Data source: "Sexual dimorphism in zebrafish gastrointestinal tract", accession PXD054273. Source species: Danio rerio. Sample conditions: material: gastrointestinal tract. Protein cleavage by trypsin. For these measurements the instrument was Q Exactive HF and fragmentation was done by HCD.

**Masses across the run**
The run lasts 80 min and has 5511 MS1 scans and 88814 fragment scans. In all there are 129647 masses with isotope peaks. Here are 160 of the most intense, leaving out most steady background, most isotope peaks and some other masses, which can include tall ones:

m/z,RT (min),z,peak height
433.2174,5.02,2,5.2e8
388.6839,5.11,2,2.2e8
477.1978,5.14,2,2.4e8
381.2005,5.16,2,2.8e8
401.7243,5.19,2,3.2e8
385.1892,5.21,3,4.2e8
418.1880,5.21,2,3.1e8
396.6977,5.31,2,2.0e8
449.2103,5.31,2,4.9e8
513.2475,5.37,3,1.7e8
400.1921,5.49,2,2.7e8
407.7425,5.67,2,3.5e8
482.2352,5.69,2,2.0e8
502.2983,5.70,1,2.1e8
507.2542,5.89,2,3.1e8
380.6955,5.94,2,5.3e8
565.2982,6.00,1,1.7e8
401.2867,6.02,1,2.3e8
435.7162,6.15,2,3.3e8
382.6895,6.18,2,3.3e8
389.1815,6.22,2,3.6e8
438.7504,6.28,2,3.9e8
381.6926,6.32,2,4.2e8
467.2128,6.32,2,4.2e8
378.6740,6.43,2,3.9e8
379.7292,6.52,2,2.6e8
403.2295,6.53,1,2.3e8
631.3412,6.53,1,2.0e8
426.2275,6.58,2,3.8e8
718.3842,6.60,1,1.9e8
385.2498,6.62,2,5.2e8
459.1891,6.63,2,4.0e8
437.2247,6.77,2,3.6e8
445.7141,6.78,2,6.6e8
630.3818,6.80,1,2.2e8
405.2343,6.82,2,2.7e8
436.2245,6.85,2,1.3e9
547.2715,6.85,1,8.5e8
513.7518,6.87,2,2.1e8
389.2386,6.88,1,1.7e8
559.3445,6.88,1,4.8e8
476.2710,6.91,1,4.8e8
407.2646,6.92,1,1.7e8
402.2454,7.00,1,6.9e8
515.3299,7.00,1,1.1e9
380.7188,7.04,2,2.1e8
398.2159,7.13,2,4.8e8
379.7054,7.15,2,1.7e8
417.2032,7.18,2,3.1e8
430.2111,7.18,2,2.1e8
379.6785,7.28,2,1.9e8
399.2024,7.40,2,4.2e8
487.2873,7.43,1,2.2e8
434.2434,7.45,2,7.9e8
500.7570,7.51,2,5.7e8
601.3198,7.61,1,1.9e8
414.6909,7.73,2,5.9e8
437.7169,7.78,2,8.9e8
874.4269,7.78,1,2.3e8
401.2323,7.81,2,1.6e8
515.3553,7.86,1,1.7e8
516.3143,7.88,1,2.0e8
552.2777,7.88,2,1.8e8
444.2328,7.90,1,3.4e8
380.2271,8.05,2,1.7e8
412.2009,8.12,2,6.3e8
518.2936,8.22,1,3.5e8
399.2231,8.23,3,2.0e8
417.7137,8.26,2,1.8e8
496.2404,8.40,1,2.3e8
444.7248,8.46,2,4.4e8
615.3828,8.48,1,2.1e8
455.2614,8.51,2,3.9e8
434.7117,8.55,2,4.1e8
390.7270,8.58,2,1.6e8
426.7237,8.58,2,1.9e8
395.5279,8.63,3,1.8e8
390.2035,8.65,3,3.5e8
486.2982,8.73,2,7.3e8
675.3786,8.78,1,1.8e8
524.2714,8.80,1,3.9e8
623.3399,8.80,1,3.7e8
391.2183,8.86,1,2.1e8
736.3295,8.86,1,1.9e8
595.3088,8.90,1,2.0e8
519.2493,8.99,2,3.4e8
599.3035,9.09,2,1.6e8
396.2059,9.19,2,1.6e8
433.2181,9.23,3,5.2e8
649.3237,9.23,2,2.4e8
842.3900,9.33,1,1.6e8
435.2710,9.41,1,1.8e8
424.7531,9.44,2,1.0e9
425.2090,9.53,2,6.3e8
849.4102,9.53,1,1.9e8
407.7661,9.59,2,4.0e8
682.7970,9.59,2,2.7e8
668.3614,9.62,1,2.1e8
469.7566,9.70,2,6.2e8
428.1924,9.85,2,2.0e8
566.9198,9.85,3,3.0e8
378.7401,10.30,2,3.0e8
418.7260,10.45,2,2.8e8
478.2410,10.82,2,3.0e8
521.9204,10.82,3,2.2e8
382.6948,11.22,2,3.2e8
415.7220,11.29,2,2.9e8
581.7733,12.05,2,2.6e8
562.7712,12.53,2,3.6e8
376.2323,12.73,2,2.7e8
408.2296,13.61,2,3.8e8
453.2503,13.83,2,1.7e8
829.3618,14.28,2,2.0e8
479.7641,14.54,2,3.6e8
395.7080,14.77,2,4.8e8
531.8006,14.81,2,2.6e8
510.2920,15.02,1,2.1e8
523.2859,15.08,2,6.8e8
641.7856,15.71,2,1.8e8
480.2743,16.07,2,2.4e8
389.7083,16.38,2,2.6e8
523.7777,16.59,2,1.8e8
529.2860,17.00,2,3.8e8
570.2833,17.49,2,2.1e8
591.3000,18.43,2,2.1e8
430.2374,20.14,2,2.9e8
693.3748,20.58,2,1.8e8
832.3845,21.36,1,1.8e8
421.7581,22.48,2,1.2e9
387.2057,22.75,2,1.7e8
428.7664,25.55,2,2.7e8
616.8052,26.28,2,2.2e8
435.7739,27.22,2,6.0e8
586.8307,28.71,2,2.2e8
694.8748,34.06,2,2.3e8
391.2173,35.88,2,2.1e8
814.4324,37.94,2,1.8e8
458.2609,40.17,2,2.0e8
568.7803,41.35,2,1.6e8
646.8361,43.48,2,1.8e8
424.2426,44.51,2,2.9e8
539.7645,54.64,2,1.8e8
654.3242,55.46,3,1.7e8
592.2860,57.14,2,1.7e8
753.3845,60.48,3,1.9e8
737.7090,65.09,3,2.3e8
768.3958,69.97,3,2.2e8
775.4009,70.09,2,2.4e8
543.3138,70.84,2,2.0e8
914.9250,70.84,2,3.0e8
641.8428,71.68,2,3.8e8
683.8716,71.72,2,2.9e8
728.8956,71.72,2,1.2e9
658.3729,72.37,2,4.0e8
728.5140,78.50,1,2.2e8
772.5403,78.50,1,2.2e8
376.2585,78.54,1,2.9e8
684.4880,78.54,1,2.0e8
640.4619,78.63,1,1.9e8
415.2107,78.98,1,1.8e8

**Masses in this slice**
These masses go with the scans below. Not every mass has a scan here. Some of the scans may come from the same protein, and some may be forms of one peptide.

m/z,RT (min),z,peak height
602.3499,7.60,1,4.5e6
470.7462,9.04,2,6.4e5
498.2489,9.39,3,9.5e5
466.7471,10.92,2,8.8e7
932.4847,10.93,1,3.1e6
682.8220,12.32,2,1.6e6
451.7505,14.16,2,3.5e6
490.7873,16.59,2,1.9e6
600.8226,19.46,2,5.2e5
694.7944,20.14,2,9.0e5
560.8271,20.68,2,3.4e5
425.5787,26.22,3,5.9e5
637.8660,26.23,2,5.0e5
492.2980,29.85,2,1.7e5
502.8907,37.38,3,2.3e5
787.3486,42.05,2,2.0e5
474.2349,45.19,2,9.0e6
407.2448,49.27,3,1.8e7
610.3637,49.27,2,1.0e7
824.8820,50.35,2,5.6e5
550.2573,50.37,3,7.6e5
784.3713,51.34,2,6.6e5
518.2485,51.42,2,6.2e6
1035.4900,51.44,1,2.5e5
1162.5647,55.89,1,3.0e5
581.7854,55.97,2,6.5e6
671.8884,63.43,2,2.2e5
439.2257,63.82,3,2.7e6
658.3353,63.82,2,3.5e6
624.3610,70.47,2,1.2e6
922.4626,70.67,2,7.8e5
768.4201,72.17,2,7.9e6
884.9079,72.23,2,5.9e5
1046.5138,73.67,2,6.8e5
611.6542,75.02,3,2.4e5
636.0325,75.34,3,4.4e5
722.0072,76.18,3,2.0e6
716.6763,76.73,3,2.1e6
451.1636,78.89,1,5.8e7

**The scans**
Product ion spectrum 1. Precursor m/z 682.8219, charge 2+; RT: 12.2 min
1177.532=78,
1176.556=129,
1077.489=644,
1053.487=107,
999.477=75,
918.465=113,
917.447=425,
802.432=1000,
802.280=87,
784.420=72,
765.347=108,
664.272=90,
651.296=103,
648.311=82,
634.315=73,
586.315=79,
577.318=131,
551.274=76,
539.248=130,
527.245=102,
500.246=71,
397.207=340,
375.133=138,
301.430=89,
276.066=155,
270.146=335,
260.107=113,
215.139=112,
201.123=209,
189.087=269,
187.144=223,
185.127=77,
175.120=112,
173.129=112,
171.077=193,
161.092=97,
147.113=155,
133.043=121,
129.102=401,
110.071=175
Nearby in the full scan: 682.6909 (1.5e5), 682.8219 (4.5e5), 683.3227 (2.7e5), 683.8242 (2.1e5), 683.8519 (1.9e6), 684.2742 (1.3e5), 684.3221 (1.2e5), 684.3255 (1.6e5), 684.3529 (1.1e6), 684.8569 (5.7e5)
Interpreted peaks:
147.113 → y1
577.318 → y5
802.432 → y7
1077.489 → y9
539.248 → y9++
1176.556 → y10
189.087 → b2
129.102 → y1-H2O
784.420 → y7-H2O
171.077 → b2-H2O
270.146 → b3-H2O
161.092 → a2
173.129 → int. TV-CO
201.123 → int. TV
260.107 → int. VC[+57.0215]
276.066 → int. C[+57.0215]D
375.133 → int. VC[+57.0215]D
133.043 → imm C(cam)
Putative peptide: STVC[+57.0215]DPQTETVK (confidence 0.99)
Source protein: Unconventional myosin-VIIb isoform X1 (myo7ba, A0AB32TRG3)

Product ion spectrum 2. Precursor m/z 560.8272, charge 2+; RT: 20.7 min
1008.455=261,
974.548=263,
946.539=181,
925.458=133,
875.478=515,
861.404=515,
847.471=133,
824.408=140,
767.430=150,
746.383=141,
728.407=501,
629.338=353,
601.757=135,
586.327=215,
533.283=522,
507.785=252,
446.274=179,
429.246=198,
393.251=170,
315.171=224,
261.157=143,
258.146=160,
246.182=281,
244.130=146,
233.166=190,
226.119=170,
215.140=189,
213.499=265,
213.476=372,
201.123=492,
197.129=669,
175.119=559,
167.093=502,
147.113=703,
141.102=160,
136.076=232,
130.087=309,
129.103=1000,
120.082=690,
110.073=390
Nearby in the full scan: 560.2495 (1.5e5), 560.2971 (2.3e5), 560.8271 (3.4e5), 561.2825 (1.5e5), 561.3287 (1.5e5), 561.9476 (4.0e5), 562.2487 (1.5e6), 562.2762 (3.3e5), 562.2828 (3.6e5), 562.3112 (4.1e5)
Interpreted peaks: none
Putative peptide: no reliable match

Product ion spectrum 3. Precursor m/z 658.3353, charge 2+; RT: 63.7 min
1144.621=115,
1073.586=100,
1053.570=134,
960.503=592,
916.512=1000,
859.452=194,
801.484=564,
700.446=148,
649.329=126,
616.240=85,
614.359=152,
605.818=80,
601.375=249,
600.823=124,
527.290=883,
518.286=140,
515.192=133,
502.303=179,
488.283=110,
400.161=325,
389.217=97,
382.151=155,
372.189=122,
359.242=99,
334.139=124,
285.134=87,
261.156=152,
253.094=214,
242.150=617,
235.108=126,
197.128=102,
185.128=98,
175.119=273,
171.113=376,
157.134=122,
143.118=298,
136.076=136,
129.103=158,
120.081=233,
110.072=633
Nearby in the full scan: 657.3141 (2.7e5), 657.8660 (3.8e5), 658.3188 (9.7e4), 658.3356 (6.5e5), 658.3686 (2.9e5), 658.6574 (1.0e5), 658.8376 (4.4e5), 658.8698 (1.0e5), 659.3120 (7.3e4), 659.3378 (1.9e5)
Interpreted peaks:
175.119 → y1
359.242 → y3
488.283 → y4
601.375 → y5
700.446 → y6
801.484 → y7
916.512 → y8
1053.570 → y9
527.290 → y9++
600.823 → y10++
400.161 → b3
515.192 → b4
616.240 → b5
518.286 → y9-H2O++
382.151 → b3-H2O
235.108 → a2
649.329 → precursor-H2O++
157.134 → int. LA-CO
185.128 → int. LA
253.094 → int. HD
285.134 → int. FH
110.072 → imm H
120.081 → imm F
Putative peptide: DFHDTVLELAR (confidence 0.99)
Source protein: Unconventional myosin-VIIb isoform X1 (myo7ba, A0AB32TRG3)
Probable second peptide in the scan: GLAITDEILQNK [z=2] - b2 171.113, b3 242.150, y2 261.156, y3 389.217, y4 502.303, y7 859.452, y8 960.503, y9 1073.586, y10 1144.621

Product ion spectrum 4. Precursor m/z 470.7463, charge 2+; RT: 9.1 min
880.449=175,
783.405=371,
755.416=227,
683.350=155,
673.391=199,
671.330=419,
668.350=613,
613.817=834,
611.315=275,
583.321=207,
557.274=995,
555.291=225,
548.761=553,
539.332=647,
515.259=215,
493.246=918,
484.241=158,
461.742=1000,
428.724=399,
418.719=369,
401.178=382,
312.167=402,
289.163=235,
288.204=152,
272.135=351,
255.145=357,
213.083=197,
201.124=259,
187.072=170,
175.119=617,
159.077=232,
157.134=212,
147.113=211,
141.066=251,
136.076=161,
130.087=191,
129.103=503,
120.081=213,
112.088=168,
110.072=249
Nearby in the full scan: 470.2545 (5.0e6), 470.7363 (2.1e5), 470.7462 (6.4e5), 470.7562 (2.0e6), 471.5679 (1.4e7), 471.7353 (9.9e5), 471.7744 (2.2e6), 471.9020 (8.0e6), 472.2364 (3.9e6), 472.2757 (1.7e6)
Interpreted peaks:
175.119 → y1
683.350 → y6
159.077 → b2
484.241 → b5
255.145 → y2-NH3
312.167 → y3-NH3
418.719 → y8-NH3++
141.066 → b2-H2O
461.742 → precursor-H2O++
112.088 → imm R-NH3
Putative peptide: SAVPEQGPR (confidence 0.98)
Source protein: Unconventional myosin-VIIb isoform X1 (myo7ba, A0AB32TRG3)

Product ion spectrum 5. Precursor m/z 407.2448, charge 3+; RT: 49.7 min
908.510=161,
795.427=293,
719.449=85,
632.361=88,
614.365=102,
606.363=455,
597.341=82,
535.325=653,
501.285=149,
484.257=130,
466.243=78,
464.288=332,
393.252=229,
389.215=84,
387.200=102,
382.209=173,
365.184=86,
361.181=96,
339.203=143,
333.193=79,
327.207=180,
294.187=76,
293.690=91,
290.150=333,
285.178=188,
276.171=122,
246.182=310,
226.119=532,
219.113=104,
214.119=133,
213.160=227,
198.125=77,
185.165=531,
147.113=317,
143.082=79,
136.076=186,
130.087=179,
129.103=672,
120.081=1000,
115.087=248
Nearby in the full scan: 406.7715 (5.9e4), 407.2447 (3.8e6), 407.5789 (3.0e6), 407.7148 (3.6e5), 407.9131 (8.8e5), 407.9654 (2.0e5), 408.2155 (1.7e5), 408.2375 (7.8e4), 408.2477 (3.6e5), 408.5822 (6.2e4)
Interpreted peaks:
147.113 → y1
246.182 → y2
393.252 → y3
464.288 → y4
535.325 → y5
606.363 → y6
719.449 → y7
276.171 → b2
501.285 → b4
614.365 → b5
129.103 → y1-H2O
130.087 → y1-NH3
484.257 → b4-NH3
597.341 → b5-NH3
115.087 → int. AA-CO
143.082 → int. AA
198.125 → int. PQ-CO
214.119 → int. AAA
219.113 → int. AF
226.119 → int. PQ
290.150 → int. AAF
339.203 → int. PQL
120.081 → imm F
Putative peptide: FKPQLAAAFVK (confidence 0.99)
Source protein: Pro-cathepsin H (ctsh, Q6NWF2)

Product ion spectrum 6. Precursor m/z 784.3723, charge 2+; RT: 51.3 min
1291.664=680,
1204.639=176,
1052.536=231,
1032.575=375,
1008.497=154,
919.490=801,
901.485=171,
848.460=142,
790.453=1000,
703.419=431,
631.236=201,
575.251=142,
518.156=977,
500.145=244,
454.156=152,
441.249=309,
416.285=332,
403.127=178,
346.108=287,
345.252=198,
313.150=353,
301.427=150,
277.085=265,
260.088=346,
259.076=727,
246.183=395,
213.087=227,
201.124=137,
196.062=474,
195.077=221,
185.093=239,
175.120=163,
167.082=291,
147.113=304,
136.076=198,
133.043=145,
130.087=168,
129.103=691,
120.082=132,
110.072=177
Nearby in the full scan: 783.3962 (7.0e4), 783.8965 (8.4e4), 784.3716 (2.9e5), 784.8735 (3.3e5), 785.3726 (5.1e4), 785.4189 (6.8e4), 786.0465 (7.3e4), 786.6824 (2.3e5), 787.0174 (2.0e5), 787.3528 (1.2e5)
Interpreted peaks:
147.113 → y1
246.183 → y2
345.252 → y3
416.285 → y4
703.419 → y7
790.453 → y8
919.490 → y9
1032.575 → y10
1204.639 → y12
1291.664 → y13
277.085 → b2
129.103 → y1-H2O
130.087 → y1-NH3
901.485 → y9-H2O
213.087 → b2-CH4SO
259.076 → b2-H2O
346.108 → b3-H2O
403.127 → b4-H2O
518.156 → b5-H2O
631.236 → b6-H2O
260.088 → int. SGD
Putative peptide: EM[+15.9949]SGDLESGMVAVVK (confidence 0.99)
Source protein: Annexin (anxa11b, A0A8M1PC84)

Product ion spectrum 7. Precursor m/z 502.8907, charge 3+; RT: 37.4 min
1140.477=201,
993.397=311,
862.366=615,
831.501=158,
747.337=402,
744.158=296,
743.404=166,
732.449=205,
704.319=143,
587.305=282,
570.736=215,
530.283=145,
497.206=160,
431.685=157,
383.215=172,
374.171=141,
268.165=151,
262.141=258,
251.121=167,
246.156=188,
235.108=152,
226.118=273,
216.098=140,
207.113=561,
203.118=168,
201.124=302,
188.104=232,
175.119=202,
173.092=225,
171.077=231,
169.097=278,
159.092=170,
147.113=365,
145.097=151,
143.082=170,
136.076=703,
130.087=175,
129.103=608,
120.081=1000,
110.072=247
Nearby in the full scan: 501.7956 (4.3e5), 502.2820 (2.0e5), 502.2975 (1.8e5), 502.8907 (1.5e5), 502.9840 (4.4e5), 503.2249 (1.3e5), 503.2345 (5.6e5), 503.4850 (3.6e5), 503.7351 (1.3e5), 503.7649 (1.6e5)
Interpreted peaks: none
Putative peptide: unknown

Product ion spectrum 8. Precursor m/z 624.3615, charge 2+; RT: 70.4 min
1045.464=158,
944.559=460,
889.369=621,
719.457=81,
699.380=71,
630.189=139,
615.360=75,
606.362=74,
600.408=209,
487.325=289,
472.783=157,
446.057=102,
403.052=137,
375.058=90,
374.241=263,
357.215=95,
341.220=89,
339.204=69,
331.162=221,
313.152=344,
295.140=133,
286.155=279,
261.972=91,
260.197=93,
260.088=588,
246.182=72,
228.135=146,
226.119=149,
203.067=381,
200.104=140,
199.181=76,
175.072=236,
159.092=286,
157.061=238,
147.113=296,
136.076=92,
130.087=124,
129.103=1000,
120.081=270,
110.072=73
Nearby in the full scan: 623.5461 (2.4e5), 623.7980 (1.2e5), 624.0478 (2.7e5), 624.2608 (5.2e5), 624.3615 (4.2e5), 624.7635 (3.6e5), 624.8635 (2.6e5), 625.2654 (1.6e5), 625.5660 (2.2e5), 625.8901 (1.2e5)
Compared with scan 5, the neutral mass is about 28.00 Da heavier. Shared peaks include scan 5's y1, y2 and y6.
Interpreted peaks:
147.113 → y1
246.182 → y2
606.362 → y6
944.559 → y9
472.783 → y9++
129.103 → y1-H2O
130.087 → y1-NH3
286.155 → b2-H2O
615.360 → precursor-H2O++
339.204 → int. PQL
120.081 → imm F
Putative peptide: [+27.9949]-FKPQLAAAFVK (confidence 0.85)
Source protein: Pro-cathepsin H (ctsh, Q6NWF2)

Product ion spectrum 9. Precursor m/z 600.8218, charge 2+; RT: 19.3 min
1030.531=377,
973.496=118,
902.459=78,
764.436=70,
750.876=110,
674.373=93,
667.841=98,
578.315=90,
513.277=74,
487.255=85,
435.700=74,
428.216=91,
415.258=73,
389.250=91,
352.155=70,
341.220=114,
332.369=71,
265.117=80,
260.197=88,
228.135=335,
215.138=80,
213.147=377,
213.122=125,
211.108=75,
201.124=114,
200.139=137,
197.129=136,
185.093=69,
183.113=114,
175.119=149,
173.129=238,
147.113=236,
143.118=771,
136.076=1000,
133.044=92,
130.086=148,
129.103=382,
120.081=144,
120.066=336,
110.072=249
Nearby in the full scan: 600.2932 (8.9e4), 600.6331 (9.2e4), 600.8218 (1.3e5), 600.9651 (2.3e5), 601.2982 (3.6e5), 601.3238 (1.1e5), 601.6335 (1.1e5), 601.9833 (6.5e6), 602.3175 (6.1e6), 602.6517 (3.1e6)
Interpreted peaks:
147.113 → y1
260.197 → y2
1030.531 → y8
428.216 → b4
129.103 → y1-H2O
130.086 → y1-NH3
143.118 → a2
200.139 → int. VQ-CO
228.135 → int. VQ
110.072 → imm H
136.076 → imm Y
Putative peptide: AVQEVHYNLK (confidence 0.95)
Source protein: Smoothelin isoform X9 (smtnb, A0AC58JMS2)

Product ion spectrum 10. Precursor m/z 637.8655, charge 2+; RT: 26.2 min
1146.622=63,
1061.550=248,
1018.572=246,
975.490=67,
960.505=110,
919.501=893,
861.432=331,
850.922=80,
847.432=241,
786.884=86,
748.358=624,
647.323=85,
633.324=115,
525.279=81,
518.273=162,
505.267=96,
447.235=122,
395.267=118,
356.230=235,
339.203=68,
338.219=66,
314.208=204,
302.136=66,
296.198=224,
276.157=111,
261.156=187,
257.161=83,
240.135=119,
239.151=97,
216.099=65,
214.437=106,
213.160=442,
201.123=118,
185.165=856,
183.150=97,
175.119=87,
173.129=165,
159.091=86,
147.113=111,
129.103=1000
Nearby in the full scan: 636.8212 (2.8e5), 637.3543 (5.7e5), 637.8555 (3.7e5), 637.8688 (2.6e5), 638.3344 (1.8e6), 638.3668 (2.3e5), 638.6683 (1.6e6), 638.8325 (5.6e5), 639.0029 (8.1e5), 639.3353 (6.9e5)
Interpreted peaks:
175.119 → y1
919.501 → y8
1018.572 → y9
1146.622 → y10
257.161 → b2
356.230 → b3
239.151 → b2-H2O
240.135 → b2-NH3
338.219 → b3-H2O
339.203 → b3-NH3
Putative peptide: KQVPTLTGQFR (confidence 0.90)
Source protein: Unconventional myosin-VIIb isoform X1 (myo7ba, A0AB32TRG3)

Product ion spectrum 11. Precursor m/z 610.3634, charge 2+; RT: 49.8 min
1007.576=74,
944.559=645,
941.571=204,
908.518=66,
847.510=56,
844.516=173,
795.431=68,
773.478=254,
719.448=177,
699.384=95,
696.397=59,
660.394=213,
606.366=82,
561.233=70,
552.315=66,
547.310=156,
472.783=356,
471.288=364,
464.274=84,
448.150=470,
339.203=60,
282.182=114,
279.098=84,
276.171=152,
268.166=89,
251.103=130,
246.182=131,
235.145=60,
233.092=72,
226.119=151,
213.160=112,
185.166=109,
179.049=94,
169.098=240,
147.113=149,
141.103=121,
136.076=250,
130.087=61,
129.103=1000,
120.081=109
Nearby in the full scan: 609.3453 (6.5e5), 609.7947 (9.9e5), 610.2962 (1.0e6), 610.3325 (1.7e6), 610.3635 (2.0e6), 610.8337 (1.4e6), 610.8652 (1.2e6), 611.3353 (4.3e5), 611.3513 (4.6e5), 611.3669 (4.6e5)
Same neutral mass as scan 5, in a different charge state and at about the same time. The peaks in common include scan 5's b2, y1, y2, y6 and y7.
Interpreted peaks:
147.113 → y1
246.182 → y2
268.166 → y5++
606.366 → y6
719.448 → y7
847.510 → y8
944.559 → y9
472.783 → y9++
276.171 → b2
129.103 → y1-H2O
130.087 → y1-NH3
464.274 → y9-NH3++
339.203 → int. PQL
552.315 → int. PQLAAA
120.081 → imm F
Putative peptide: FKPQLAAAFVK (confidence 0.99)
Source protein: Pro-cathepsin H (ctsh, Q6NWF2)

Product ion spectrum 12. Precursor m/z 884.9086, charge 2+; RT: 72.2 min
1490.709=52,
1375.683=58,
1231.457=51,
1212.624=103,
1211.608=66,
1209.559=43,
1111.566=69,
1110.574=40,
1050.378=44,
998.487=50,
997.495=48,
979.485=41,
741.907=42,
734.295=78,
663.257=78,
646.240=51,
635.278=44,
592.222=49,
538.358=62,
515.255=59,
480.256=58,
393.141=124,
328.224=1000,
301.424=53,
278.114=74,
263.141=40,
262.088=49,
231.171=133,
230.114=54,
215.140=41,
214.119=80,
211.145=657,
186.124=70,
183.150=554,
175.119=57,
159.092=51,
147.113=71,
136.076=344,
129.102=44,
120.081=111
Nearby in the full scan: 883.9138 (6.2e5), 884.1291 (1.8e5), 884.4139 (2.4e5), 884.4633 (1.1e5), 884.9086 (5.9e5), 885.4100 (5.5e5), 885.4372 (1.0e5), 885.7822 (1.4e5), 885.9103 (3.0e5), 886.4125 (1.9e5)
Interpreted peaks:
231.171 → y2
328.224 → y3
538.358 → y5
262.088 → b2
592.222 → b5
663.257 → b6
734.295 → b7
1231.457 → b11
646.240 → b6-NH3
1050.378 → b10-H2O
183.150 → int. PI-CO
211.145 → int. PI
136.076 → imm Y
Putative peptide: NM[+15.9949]C[+57.0215]GLAAC[+57.0215]SSYPIPLV (confidence 0.90)
Source protein: Pro-cathepsin H (ctsh, Q6NWF2)

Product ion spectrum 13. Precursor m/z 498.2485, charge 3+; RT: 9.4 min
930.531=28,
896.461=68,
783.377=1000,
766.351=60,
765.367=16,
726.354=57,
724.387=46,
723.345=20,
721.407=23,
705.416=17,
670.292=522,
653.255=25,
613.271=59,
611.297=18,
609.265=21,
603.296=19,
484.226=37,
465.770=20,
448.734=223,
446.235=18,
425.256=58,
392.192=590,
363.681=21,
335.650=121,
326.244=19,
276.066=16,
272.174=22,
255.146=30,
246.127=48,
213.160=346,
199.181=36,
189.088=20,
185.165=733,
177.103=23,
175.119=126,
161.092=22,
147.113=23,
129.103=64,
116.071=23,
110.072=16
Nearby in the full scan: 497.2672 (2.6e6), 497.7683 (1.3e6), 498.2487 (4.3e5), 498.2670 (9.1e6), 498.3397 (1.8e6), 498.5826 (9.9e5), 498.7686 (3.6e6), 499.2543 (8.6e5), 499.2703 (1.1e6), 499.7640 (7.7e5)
Against scan 1, the neutral mass is about 128.09 Da heavier. The peaks in common include scan 1's b2 and y1. Moved by the same mass, divided by the ion's charge: scan 1's y5 to 705.416 (y6 here), y7 to 930.531 (y8 here), y9++ to 603.296 (y10++ here).
Interpreted peaks:
147.113 → y1
705.416 → y6
930.531 → y8
465.770 → y8++
603.296 → y10++
189.088 → b2
129.103 → y1-H2O
161.092 → a2
Putative peptide: STVC[+57.0215]DPQTETVKK (confidence 0.90)
Source protein: Unconventional myosin-VIIb isoform X1 (myo7ba, A0AB32TRG3)

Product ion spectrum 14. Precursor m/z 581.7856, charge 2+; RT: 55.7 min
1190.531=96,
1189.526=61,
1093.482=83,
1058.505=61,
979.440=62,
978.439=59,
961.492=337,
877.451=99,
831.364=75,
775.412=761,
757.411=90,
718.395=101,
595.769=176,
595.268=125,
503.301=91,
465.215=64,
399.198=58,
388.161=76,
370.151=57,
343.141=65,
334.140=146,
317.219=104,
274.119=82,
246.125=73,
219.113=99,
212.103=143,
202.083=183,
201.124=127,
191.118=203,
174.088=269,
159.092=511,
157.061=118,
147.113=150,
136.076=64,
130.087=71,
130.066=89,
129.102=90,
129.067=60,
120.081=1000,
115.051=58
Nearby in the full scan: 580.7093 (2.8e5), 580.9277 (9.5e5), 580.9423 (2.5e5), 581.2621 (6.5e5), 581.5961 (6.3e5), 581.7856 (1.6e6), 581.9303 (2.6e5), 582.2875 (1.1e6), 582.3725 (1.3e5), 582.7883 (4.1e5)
Interpreted peaks:
147.113 → y1
317.219 → y3
503.301 → y4
718.395 → y6
775.412 → y7
961.492 → y8
202.083 → b2
388.161 → b3
129.102 → y1-H2O
130.087 → y1-NH3
370.151 → b3-H2O
174.088 → a2
246.125 → int. SW-CO
274.119 → int. SW
159.092 → imm W
Putative peptide: NSWGTNWGIK (confidence 0.99)
Source protein: Pro-cathepsin H (ctsh, Q6NWF2)

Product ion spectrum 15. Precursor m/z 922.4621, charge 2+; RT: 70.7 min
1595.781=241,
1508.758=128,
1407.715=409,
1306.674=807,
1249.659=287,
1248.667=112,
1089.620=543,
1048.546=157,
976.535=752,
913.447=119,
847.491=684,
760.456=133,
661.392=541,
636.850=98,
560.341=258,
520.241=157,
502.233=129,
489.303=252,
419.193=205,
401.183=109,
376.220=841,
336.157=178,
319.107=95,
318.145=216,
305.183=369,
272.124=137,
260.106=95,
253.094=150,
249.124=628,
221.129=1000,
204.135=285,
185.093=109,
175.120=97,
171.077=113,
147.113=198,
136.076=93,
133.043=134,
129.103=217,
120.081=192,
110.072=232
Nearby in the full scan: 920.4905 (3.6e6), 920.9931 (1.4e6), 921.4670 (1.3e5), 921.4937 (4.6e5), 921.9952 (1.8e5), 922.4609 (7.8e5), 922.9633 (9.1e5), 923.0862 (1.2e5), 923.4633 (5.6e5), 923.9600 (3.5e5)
Interpreted peaks:
147.113 → y1
204.135 → y2
305.183 → y3
376.220 → y4
489.303 → y5
560.341 → y6
661.392 → y7
760.456 → y8
847.491 → y9
976.535 → y10
1089.620 → y11
1249.659 → y12
1306.674 → y13
1407.715 → y14
1508.758 → y15
1595.781 → y16
249.124 → b2
336.157 → b3
129.103 → y1-H2O
318.145 → b3-H2O
419.193 → b4-H2O
520.241 → b5-H2O
221.129 → a2
913.447 → precursor-H2O++
319.107 → int. TGC[+57.0215]
120.081 → imm F
133.043 → imm C(cam)
Putative peptide: TFSTTGC[+57.0215]LESVTAIATGK (confidence 0.99)
Source protein: Pro-cathepsin H (ctsh, Q6NWF2)

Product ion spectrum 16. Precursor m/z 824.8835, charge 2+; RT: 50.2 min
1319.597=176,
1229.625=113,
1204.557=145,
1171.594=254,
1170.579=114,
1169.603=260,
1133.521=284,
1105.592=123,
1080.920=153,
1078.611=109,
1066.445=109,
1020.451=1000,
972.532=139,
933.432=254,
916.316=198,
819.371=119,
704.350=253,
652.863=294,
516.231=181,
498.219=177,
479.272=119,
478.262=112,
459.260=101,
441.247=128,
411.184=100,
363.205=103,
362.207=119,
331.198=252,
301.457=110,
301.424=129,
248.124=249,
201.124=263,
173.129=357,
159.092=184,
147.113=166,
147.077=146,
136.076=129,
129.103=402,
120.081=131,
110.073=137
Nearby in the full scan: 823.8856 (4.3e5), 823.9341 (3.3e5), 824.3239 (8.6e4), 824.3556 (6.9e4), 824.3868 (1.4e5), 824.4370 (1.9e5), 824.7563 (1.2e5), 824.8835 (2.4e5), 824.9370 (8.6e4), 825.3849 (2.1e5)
Interpreted peaks:
704.350 → y6
819.371 → y7
1020.451 → y9
1133.521 → y10
1204.557 → y11
1319.597 → y12
201.124 → b2
516.231 → b5
498.219 → b5-H2O
173.129 → a2
110.073 → imm H
120.081 → imm F
Putative peptide: SLEDAISNDTSGHFR (confidence 0.99)
Source protein: Annexin (anxa11b, A0A8M1PC84)

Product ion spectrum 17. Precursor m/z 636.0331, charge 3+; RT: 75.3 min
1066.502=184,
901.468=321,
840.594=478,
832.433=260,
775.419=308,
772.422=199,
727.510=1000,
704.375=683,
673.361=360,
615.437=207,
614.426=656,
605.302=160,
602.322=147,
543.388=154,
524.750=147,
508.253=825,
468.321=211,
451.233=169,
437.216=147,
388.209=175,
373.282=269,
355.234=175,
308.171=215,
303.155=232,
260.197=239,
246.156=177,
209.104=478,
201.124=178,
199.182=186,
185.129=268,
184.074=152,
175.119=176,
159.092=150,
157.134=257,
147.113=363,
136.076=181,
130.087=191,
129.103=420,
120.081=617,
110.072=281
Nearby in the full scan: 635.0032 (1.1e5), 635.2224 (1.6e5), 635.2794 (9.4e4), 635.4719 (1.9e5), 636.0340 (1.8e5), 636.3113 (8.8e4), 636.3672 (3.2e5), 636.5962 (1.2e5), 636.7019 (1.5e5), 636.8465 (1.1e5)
Interpreted peaks:
147.113 → y1
260.197 → y2
373.282 → y3
543.388 → y5
614.426 → y6
727.510 → y7
840.594 → y8
209.104 → b2
308.171 → b3
437.216 → b4
508.253 → b5
605.302 → b6
303.155 → b6++
704.375 → b7
775.419 → b8
388.209 → b8++
832.433 → b9
1066.502 → b11
129.103 → y1-H2O
130.087 → y1-NH3
451.233 → b10-H2O++
524.750 → b11-H2O++
157.134 → int. LA-CO
185.129 → int. LA
355.234 → int. LAAV
110.072 → imm H
Putative peptide: AHVEAPVAGSM[+15.9949]ILAAVLLK (confidence 0.99)
Source protein: NADH-ubiquinone oxidoreductase chain 4 (mt-nd4, Q9MIY1)

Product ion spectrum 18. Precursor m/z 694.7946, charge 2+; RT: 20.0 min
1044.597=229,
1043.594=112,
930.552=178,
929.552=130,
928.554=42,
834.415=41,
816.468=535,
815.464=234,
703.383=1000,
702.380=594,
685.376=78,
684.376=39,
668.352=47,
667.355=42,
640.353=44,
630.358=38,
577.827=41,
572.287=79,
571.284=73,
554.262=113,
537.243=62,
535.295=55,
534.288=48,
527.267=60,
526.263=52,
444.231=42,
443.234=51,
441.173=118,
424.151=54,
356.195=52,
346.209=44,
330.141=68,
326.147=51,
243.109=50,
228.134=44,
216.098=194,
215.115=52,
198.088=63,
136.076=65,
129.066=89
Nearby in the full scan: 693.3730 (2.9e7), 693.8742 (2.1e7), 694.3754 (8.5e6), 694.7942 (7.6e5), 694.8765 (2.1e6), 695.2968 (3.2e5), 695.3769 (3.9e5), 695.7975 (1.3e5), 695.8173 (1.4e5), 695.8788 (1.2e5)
Interpreted peaks:
630.358 → y6
834.415 → y8
136.076 → imm Y
Putative peptide: YDEM[+15.9949]GM[+15.9949]VDAVAR (confidence 0.60)
Source protein: Pro-cathepsin H (ctsh, Q6NWF2), if the peptide is right
Probable second peptide in the scan: GASQNIIPASTGAAK [z=2] - b2 129.066, b3 216.098, y4 346.209, y6 534.288, b6 571.284, y8 702.380, y9 815.464

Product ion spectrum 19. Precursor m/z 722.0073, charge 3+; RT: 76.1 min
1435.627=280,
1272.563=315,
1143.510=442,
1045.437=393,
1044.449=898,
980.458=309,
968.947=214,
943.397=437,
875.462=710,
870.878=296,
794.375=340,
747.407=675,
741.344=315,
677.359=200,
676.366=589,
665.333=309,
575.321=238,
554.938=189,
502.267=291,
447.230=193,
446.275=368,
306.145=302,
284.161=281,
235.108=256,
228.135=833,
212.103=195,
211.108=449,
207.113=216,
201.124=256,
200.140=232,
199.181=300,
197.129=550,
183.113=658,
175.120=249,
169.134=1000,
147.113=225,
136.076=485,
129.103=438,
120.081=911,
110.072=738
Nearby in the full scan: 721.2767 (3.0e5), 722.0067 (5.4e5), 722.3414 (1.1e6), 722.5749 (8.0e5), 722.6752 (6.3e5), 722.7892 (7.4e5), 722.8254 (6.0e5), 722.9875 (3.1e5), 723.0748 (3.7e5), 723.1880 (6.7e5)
Interpreted peaks:
147.113 → y1
741.344 → y5
943.397 → y7
1044.449 → y8
1143.510 → y9
1272.563 → y10
1435.627 → y11
870.878 → y14++
968.947 → y16++
228.135 → b2
129.103 → y1-H2O
211.108 → b2-NH3
200.140 → a2
169.134 → int. PV-CO
183.113 → int. VT-H2O
197.129 → int. PV
201.124 → int. VT
207.113 → int. SF-CO
212.103 → int. NP
235.108 → int. SF
284.161 → int. PVS
306.145 → int. SFA
502.267 → int. PVSFA
665.333 → int. PVSFAY
110.072 → imm H
120.081 → imm F
136.076 → imm Y
Putative peptide: LNPVSFAYEVTSDFM[+15.9949]HYK (confidence 0.99)
Source protein: Pro-cathepsin H (ctsh, Q6NWF2)

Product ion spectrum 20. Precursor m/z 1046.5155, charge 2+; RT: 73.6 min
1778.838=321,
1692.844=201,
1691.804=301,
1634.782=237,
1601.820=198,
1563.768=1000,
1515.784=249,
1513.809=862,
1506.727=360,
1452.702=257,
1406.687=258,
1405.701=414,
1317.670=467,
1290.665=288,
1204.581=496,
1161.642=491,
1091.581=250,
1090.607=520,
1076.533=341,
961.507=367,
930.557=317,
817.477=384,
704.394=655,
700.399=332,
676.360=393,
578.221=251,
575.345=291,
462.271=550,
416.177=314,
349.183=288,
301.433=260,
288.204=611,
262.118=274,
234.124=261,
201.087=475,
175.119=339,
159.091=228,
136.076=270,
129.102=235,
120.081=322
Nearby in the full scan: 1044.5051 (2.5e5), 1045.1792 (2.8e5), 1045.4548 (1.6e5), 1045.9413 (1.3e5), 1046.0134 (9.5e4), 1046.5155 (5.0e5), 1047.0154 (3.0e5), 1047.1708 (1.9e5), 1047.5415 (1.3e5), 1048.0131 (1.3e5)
Interpreted peaks:
175.119 → y1
349.183 → y3
462.271 → y4
575.345 → y5
704.394 → y6
817.477 → y7
930.557 → y8
1090.607 → y9
1161.642 → y10
1290.665 → y11
1405.701 → y12
1506.727 → y13
1563.768 → y14
1634.782 → y15
1691.804 → y16
1778.838 → y17
201.087 → b2
Putative peptide: EAISGAGTDEAC[+57.0215]LIEILSSR (confidence 0.99)
Source protein: Annexin (anxa11b, A0A8M1PC84)

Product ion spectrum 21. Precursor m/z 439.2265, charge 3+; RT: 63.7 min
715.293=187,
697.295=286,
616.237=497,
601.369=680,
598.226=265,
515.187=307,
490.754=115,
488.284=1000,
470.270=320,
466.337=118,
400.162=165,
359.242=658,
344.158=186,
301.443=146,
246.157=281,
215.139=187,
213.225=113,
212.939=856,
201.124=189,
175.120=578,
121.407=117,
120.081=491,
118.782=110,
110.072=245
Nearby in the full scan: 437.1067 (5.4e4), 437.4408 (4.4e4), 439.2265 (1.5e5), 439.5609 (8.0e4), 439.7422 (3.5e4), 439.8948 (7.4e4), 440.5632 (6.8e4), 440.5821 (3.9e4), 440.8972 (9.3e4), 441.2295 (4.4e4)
The same neutral mass as scan 3, at another charge and at about the same time. The peaks in common include scan 3's b3, b4, b5, y1, y3, y4 and y5.
Interpreted peaks:
175.120 → y1
246.157 → y2
359.242 → y3
488.284 → y4
601.369 → y5
400.162 → b3
515.187 → b4
616.237 → b5
470.270 → y4-H2O
598.226 → b5-H2O
697.295 → b6-H2O
201.124 → int. TV
110.072 → imm H
120.081 → imm F
Putative peptide: DFHDTVLELAR (confidence 0.99)
Source protein: Unconventional myosin-VIIb isoform X1 (myo7ba, A0AB32TRG3)

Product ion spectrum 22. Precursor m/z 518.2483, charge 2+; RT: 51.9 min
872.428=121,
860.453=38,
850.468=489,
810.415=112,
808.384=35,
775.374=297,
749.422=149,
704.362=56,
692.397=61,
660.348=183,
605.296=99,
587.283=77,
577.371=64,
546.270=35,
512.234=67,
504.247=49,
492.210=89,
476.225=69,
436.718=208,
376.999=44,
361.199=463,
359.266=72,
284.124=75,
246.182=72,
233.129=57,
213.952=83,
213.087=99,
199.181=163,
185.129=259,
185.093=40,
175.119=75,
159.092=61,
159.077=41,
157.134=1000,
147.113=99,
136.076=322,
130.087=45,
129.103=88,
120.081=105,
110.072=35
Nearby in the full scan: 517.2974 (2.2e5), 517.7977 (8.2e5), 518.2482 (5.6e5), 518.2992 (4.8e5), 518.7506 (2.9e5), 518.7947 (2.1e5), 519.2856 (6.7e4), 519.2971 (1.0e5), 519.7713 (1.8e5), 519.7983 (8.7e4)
Interpreted peaks:
175.119 → y1
361.199 → y2
476.225 → y3
660.348 → y5
775.374 → y6
872.428 → y7
436.718 → y7++
233.129 → a2
284.124 → int. PDA
512.234 → int. PDAID
136.076 → imm Y
159.092 → imm W
Putative peptide: YPDAIDWR (confidence 0.99)
Source protein: Pro-cathepsin H (ctsh, Q6NWF2)

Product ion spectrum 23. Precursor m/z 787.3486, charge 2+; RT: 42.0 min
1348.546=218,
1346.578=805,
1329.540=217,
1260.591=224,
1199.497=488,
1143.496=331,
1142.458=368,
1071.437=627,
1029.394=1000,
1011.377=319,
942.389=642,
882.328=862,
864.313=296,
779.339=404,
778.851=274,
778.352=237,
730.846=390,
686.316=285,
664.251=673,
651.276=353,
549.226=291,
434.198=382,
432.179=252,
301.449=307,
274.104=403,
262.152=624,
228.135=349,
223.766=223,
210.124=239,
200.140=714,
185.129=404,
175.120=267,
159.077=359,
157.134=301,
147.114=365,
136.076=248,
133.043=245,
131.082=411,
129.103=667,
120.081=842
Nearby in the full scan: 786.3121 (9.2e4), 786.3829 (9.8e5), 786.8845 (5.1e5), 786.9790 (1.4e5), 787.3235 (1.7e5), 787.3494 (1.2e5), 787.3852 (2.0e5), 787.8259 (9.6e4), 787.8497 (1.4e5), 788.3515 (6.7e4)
Interpreted peaks:
175.120 → y1
651.276 → y5
779.339 → y6
942.389 → y7
1071.437 → y8
1199.497 → y9
1346.578 → y10
228.135 → b2
1329.540 → y10-NH3
210.124 → b2-H2O
200.140 → a2
778.352 → precursor-H2O++
120.081 → imm F
133.043 → imm C(cam)
136.076 → imm Y
778.851 → precursor-H2O++ 13C
Putative peptide: QVFQEYQQMC[+57.0215]GR (confidence 0.99)
Source protein: Annexin (anxa11b, A0A8M1PC84)

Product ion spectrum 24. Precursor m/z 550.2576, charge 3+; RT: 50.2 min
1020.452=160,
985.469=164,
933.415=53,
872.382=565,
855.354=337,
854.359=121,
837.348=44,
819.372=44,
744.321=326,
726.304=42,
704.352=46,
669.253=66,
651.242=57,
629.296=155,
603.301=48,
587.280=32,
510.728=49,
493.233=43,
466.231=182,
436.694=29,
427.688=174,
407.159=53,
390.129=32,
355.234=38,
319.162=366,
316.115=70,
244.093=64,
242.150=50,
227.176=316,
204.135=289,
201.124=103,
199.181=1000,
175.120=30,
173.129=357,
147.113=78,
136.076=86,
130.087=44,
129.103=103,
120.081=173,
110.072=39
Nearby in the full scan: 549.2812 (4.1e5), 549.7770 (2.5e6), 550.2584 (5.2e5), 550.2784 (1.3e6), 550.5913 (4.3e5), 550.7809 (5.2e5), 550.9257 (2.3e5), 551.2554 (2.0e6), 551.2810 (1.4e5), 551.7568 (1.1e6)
Same neutral mass as scan 16, at another charge and at about the same time. The peaks in common include scan 16's b2, y6, y7 and y9.
Interpreted peaks:
175.120 → y1
603.301 → y5
704.352 → y6
819.372 → y7
933.415 → y8
1020.452 → y9
510.728 → y9++
201.124 → b2
173.129 → a2
110.072 → imm H
120.081 → imm F
Putative peptide: SLEDAISNDTSGHFR (confidence 0.99)
Source protein: Annexin (anxa11b, A0A8M1PC84)

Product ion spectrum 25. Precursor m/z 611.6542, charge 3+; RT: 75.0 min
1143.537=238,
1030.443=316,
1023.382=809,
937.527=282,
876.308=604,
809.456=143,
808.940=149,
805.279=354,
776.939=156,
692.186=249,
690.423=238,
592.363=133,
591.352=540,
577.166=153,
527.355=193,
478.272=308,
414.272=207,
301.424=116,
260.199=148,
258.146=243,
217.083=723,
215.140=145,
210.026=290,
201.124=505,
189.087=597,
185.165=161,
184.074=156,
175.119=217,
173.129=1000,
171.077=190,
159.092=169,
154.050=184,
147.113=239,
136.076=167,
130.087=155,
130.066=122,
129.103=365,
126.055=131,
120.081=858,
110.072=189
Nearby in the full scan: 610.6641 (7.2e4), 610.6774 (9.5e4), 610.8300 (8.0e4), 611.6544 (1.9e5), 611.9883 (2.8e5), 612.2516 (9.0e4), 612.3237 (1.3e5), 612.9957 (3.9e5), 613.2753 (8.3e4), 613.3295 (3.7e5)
Interpreted peaks:
147.113 → y1
260.199 → y2
478.272 → y4
591.352 → y5
690.423 → y6
808.940 → y14++
217.083 → b2
1030.443 → b9
1143.537 → b10
129.103 → y1-H2O
130.087 → y1-NH3
414.272 → y4-CH4SO
527.355 → y5-CH4SO
776.939 → y14-CH4SO++
189.087 → a2
110.072 → imm H
120.081 → imm F
Putative peptide: SELTGHFEELVLAM[+15.9949]LK (confidence 0.90)
Source protein: Annexin (anxa11b, A0A8M1PC84)

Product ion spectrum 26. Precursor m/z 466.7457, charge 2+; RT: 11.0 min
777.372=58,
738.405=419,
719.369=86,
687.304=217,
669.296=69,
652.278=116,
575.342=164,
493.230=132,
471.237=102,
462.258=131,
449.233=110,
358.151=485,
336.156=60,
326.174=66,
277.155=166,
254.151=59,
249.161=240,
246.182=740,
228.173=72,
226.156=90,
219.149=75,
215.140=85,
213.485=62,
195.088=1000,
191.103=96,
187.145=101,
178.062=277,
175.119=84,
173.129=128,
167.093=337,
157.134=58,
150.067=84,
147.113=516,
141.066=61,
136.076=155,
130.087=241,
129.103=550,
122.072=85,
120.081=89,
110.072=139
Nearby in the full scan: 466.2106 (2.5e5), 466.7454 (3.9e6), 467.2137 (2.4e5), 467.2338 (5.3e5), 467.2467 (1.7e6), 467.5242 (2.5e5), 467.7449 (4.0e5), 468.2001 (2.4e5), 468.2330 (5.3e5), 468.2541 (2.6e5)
Interpreted peaks:
147.113 → y1
246.182 → y2
462.258 → y4
575.342 → y5
738.405 → y6
195.088 → b2
358.151 → b3
471.237 → b4
129.103 → y1-H2O
130.087 → y1-NH3
228.173 → y2-H2O
669.296 → b6-H2O
167.093 → a2
187.145 → int. IT-CO
215.140 → int. IT
249.161 → int. YI-CO
277.155 → int. YI
493.230 → int. YITD
110.072 → imm H
136.076 → imm Y
Putative peptide: GHYITDVK (confidence 0.99)
Source protein: Pro-cathepsin H (ctsh, Q6NWF2)

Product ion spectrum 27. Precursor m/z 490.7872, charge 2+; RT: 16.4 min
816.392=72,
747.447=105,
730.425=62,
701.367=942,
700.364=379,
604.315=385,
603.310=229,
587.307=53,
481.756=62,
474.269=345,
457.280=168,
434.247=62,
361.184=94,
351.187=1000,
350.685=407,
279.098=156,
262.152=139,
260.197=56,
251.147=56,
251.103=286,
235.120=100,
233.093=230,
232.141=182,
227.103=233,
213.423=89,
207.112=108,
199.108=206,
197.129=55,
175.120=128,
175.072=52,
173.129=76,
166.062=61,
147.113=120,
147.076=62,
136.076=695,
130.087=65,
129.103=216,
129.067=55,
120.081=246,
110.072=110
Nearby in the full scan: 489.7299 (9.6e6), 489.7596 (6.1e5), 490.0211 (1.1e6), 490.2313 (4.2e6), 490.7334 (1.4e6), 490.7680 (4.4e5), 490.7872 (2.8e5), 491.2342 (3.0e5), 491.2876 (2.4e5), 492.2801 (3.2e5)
Interpreted peaks:
147.113 → y1
730.425 → y6
434.247 → y7++
251.147 → b2
129.103 → y1-H2O
130.087 → y1-NH3
110.072 → imm H
120.081 → imm F
Putative peptide: LHFHSLVK (confidence 0.90)
Source protein: Nucleolar protein 56 (nop56, Q6DRE5)
Probable second peptide in the scan: YDPELEGR [z=2] - y1 175.120, y2 232.141, b2 279.098, y3 361.184, y4 474.269, y5 603.310, y6 700.364

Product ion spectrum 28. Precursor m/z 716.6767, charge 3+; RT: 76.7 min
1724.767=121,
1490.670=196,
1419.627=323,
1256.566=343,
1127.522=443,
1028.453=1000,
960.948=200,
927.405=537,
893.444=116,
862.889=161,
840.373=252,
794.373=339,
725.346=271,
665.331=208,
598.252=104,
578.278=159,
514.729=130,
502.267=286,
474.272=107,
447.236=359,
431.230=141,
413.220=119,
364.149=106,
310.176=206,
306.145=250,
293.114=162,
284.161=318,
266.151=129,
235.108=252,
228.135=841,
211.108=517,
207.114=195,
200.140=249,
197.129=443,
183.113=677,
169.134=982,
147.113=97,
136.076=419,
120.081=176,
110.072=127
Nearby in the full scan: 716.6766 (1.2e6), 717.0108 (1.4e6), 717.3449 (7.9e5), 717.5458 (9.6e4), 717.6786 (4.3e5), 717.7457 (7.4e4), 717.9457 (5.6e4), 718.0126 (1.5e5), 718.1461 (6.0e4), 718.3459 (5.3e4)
Against scan 19, this peptide measures about 15.99 Da lighter. Shared peaks include scan 19's b2 and y1. Moved by the same mass: that scan's y5 to 725.346, y7 to 927.405, y8 to 1028.453, y9 to 1127.522, y10 to 1256.566.
Interpreted peaks:
147.113 → y1
310.176 → y2
447.236 → y3
578.278 → y4
725.346 → y5
840.373 → y6
927.405 → y7
1028.453 → y8
514.729 → y8++
1127.522 → y9
1256.566 → y10
1419.627 → y11
1490.670 → y12
1724.767 → y14
862.889 → y14++
960.948 → y16++
228.135 → b2
211.108 → b2-NH3
200.140 → a2
169.134 → int. PV-CO
197.129 → int. PV
207.114 → int. SF-CO
235.108 → int. SF
266.151 → int. PVS-H2O
284.161 → int. PVS
293.114 → int. YE
306.145 → int. SFA
364.149 → int. AYE
431.230 → int. PVSF
502.267 → int. PVSFA
665.331 → int. PVSFAY
110.072 → imm H
120.081 → imm F
136.076 → imm Y
Putative peptide: LNPVSFAYEVTSDFMHYK (confidence 0.99)
Source protein: Pro-cathepsin H (ctsh, Q6NWF2)

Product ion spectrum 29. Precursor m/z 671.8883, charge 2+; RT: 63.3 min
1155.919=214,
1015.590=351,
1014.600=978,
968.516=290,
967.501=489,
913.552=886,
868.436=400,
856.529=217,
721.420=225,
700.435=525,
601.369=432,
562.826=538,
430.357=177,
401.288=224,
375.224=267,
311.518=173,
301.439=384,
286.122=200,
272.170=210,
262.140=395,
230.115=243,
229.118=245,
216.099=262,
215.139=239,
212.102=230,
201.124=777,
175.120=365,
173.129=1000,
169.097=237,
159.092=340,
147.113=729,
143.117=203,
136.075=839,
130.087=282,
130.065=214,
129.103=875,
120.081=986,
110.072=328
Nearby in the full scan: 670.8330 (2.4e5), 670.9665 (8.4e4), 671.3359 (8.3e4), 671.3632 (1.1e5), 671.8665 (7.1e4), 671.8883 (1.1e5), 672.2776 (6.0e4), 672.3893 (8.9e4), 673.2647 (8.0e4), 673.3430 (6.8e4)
Interpreted peaks:
175.120 → y1
401.288 → y3
601.369 → y5
700.435 → y6
856.529 → y8
913.552 → y9
1014.600 → y10
201.124 → b2
562.826 → y11-H2O++
173.129 → a2
216.099 → int. TGG
Putative peptide: SIQTGGVVAEIIR (confidence 0.99)
Source protein: Nucleolar protein 56 (nop56, Q6DRE5)

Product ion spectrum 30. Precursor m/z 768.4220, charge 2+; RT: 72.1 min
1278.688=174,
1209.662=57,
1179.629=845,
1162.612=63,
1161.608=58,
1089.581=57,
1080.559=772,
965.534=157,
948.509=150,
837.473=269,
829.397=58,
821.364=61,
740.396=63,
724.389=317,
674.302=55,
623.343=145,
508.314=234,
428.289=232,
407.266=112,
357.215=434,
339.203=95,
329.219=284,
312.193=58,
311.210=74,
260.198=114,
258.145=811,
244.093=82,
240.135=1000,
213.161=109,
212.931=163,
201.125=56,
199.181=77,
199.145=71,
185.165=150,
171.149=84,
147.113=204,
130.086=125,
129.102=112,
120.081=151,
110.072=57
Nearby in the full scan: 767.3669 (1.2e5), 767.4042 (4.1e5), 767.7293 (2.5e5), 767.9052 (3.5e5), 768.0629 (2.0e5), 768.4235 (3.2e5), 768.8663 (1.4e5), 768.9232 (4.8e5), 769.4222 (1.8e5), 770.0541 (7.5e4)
Interpreted peaks:
147.113 → y1
260.198 → y2
407.266 → y3
508.314 → y4
623.343 → y5
724.389 → y6
837.473 → y7
965.534 → y8
1080.559 → y9
1179.629 → y10
1278.688 → y11
258.145 → b3
357.215 → b4
129.102 → y1-H2O
130.086 → y1-NH3
948.509 → y8-NH3
1161.608 → y10-H2O
1162.612 → y10-NH3
240.135 → b3-H2O
339.203 → b4-H2O
329.219 → a4
171.149 → int. VV-CO
185.165 → int. LV-CO
199.145 → int. VV
201.125 → int. SL
213.161 → int. LV
244.093 → int. DQ
120.081 → imm F
Putative peptide: GSLVVDQLTDTFIK (confidence 0.75)

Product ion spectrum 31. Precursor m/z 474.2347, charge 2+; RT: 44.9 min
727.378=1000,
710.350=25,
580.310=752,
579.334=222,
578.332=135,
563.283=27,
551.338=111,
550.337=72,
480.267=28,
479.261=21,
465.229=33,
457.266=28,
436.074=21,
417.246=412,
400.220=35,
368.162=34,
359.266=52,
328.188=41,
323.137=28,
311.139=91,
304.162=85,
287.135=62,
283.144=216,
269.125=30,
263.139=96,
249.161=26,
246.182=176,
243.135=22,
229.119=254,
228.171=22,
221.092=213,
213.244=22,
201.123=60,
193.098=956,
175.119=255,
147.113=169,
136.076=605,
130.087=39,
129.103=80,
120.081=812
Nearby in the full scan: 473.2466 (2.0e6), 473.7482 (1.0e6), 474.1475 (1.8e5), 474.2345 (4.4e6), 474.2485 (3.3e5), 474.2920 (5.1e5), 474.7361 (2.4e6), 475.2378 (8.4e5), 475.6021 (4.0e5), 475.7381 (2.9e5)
Interpreted peaks:
175.119 → y1
304.162 → y2
417.246 → y3
580.310 → y4
727.378 → y5
221.092 → b2
368.162 → b3
287.135 → y2-NH3
400.220 → y3-NH3
563.283 → y4-NH3
710.350 → y5-NH3
193.098 → a2
465.229 → precursor-H2O++
243.135 → int. IE
283.144 → int. YF-CO
311.139 → int. YF
120.081 → imm F
136.076 → imm Y
Putative peptide: GYFYIER (confidence 0.90)
Source protein: Pro-cathepsin H (ctsh, Q6NWF2)

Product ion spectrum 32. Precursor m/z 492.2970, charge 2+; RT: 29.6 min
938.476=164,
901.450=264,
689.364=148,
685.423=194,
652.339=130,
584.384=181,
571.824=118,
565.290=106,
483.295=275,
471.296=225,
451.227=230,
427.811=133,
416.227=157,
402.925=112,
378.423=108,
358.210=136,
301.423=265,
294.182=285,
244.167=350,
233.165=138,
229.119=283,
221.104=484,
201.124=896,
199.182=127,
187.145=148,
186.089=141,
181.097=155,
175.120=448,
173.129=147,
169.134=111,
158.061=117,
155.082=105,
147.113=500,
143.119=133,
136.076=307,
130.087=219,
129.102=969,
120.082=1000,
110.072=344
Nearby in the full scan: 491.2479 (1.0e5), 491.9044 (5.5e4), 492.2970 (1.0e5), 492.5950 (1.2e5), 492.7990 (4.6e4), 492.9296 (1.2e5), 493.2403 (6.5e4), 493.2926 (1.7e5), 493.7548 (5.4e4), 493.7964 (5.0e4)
Interpreted peaks:
147.113 → y1
244.167 → y2
358.210 → y3
471.296 → y4
584.384 → y5
685.423 → y6
186.089 → b2
129.102 → y1-H2O
130.087 → y1-NH3
483.295 → precursor-H2O++
Putative peptide: QGITIINPK (confidence 0.98)
Source protein: Unconventional myosin-VIIb isoform X1 (myo7ba, A0AB32TRG3)

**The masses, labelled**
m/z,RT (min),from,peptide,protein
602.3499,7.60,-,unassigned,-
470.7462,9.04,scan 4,SAVPEQGPR,myo7ba
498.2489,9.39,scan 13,STVC[+57.0215]DPQTETVKK,myo7ba
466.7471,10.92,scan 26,GHYITDVK,ctsh
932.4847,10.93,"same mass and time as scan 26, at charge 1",GHYITDVK,ctsh
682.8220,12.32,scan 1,STVC[+57.0215]DPQTETVK,myo7ba
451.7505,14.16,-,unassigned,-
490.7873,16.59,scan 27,LHFHSLVK,nop56
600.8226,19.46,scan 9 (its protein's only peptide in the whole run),AVQEVHYNLK,smtnb (rests on one peptide)
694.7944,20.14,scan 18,YDEM[+15.9949]GM[+15.9949]VDAVAR (uncertain),"ctsh, if the peptide is right"
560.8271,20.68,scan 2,unassigned,-
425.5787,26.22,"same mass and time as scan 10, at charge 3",KQVPTLTGQFR,myo7ba
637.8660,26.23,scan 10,KQVPTLTGQFR,myo7ba
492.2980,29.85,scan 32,QGITIINPK,myo7ba
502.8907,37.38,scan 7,unassigned,-
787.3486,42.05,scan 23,QVFQEYQQMC[+57.0215]GR,anxa11b
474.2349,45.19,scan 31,GYFYIER,ctsh
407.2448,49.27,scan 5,FKPQLAAAFVK,ctsh
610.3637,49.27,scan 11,FKPQLAAAFVK,ctsh
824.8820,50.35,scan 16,SLEDAISNDTSGHFR,anxa11b
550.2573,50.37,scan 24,SLEDAISNDTSGHFR,anxa11b
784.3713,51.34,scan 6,EM[+15.9949]SGDLESGMVAVVK,anxa11b
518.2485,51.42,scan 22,YPDAIDWR,ctsh
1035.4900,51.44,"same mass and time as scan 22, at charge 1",YPDAIDWR,ctsh
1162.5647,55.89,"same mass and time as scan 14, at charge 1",NSWGTNWGIK,ctsh
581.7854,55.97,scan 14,NSWGTNWGIK,ctsh
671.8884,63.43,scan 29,SIQTGGVVAEIIR,nop56
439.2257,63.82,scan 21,DFHDTVLELAR,myo7ba
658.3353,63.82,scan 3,DFHDTVLELAR,myo7ba
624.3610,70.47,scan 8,[+27.9949]-FKPQLAAAFVK,ctsh
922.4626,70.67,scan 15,TFSTTGC[+57.0215]LESVTAIATGK,ctsh
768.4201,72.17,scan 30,GSLVVDQLTDTFIK (uncertain),-
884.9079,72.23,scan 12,NM[+15.9949]C[+57.0215]GLAAC[+57.0215]SSYPIPLV,ctsh
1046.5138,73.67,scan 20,EAISGAGTDEAC[+57.0215]LIEILSSR,anxa11b
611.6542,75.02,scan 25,SELTGHFEELVLAM[+15.9949]LK,anxa11b
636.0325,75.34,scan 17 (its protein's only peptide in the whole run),AHVEAPVAGSM[+15.9949]ILAAVLLK,mt-nd4 (rests on one peptide)
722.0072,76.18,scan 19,LNPVSFAYEVTSDFM[+15.9949]HYK,ctsh
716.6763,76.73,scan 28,LNPVSFAYEVTSDFMHYK,ctsh
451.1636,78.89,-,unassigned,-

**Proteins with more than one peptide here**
- Scans 1, 3, 4, 10, 13, 21 and 32: 6 peptides of Unconventional myosin-VIIb isoform X1 (myo7ba, A0AB32TRG3). These scans cover residues 619-629, 705-717, 743-753, 1122-1130 and 2141-2149 of its 2220 residues.
- Scans 5, 8, 11, 12, 14, 15, 19, 22, 26, 28 and 31: 8 peptides of Pro-cathepsin H (ctsh, Q6NWF2). These scans cover residues 111-118, 121-128, 138-155, 211-221, 241-258, 296-312 and 315-330 of its 330 residues. Scan 18 may belong here too.
- Scans 6, 16, 20, 23, 24 and 25: 5 peptides of Annexin (anxa11b, A0A8M1PC84). These scans cover residues 236-251, 263-282, 301-315, 373-384 and 393-407 of its 485 residues.
- Scans 27 and 29: 2 peptides of Nucleolar protein 56 (nop56, Q6DRE5). These scans cover residues 112-124 and 128-135 of its 548 residues.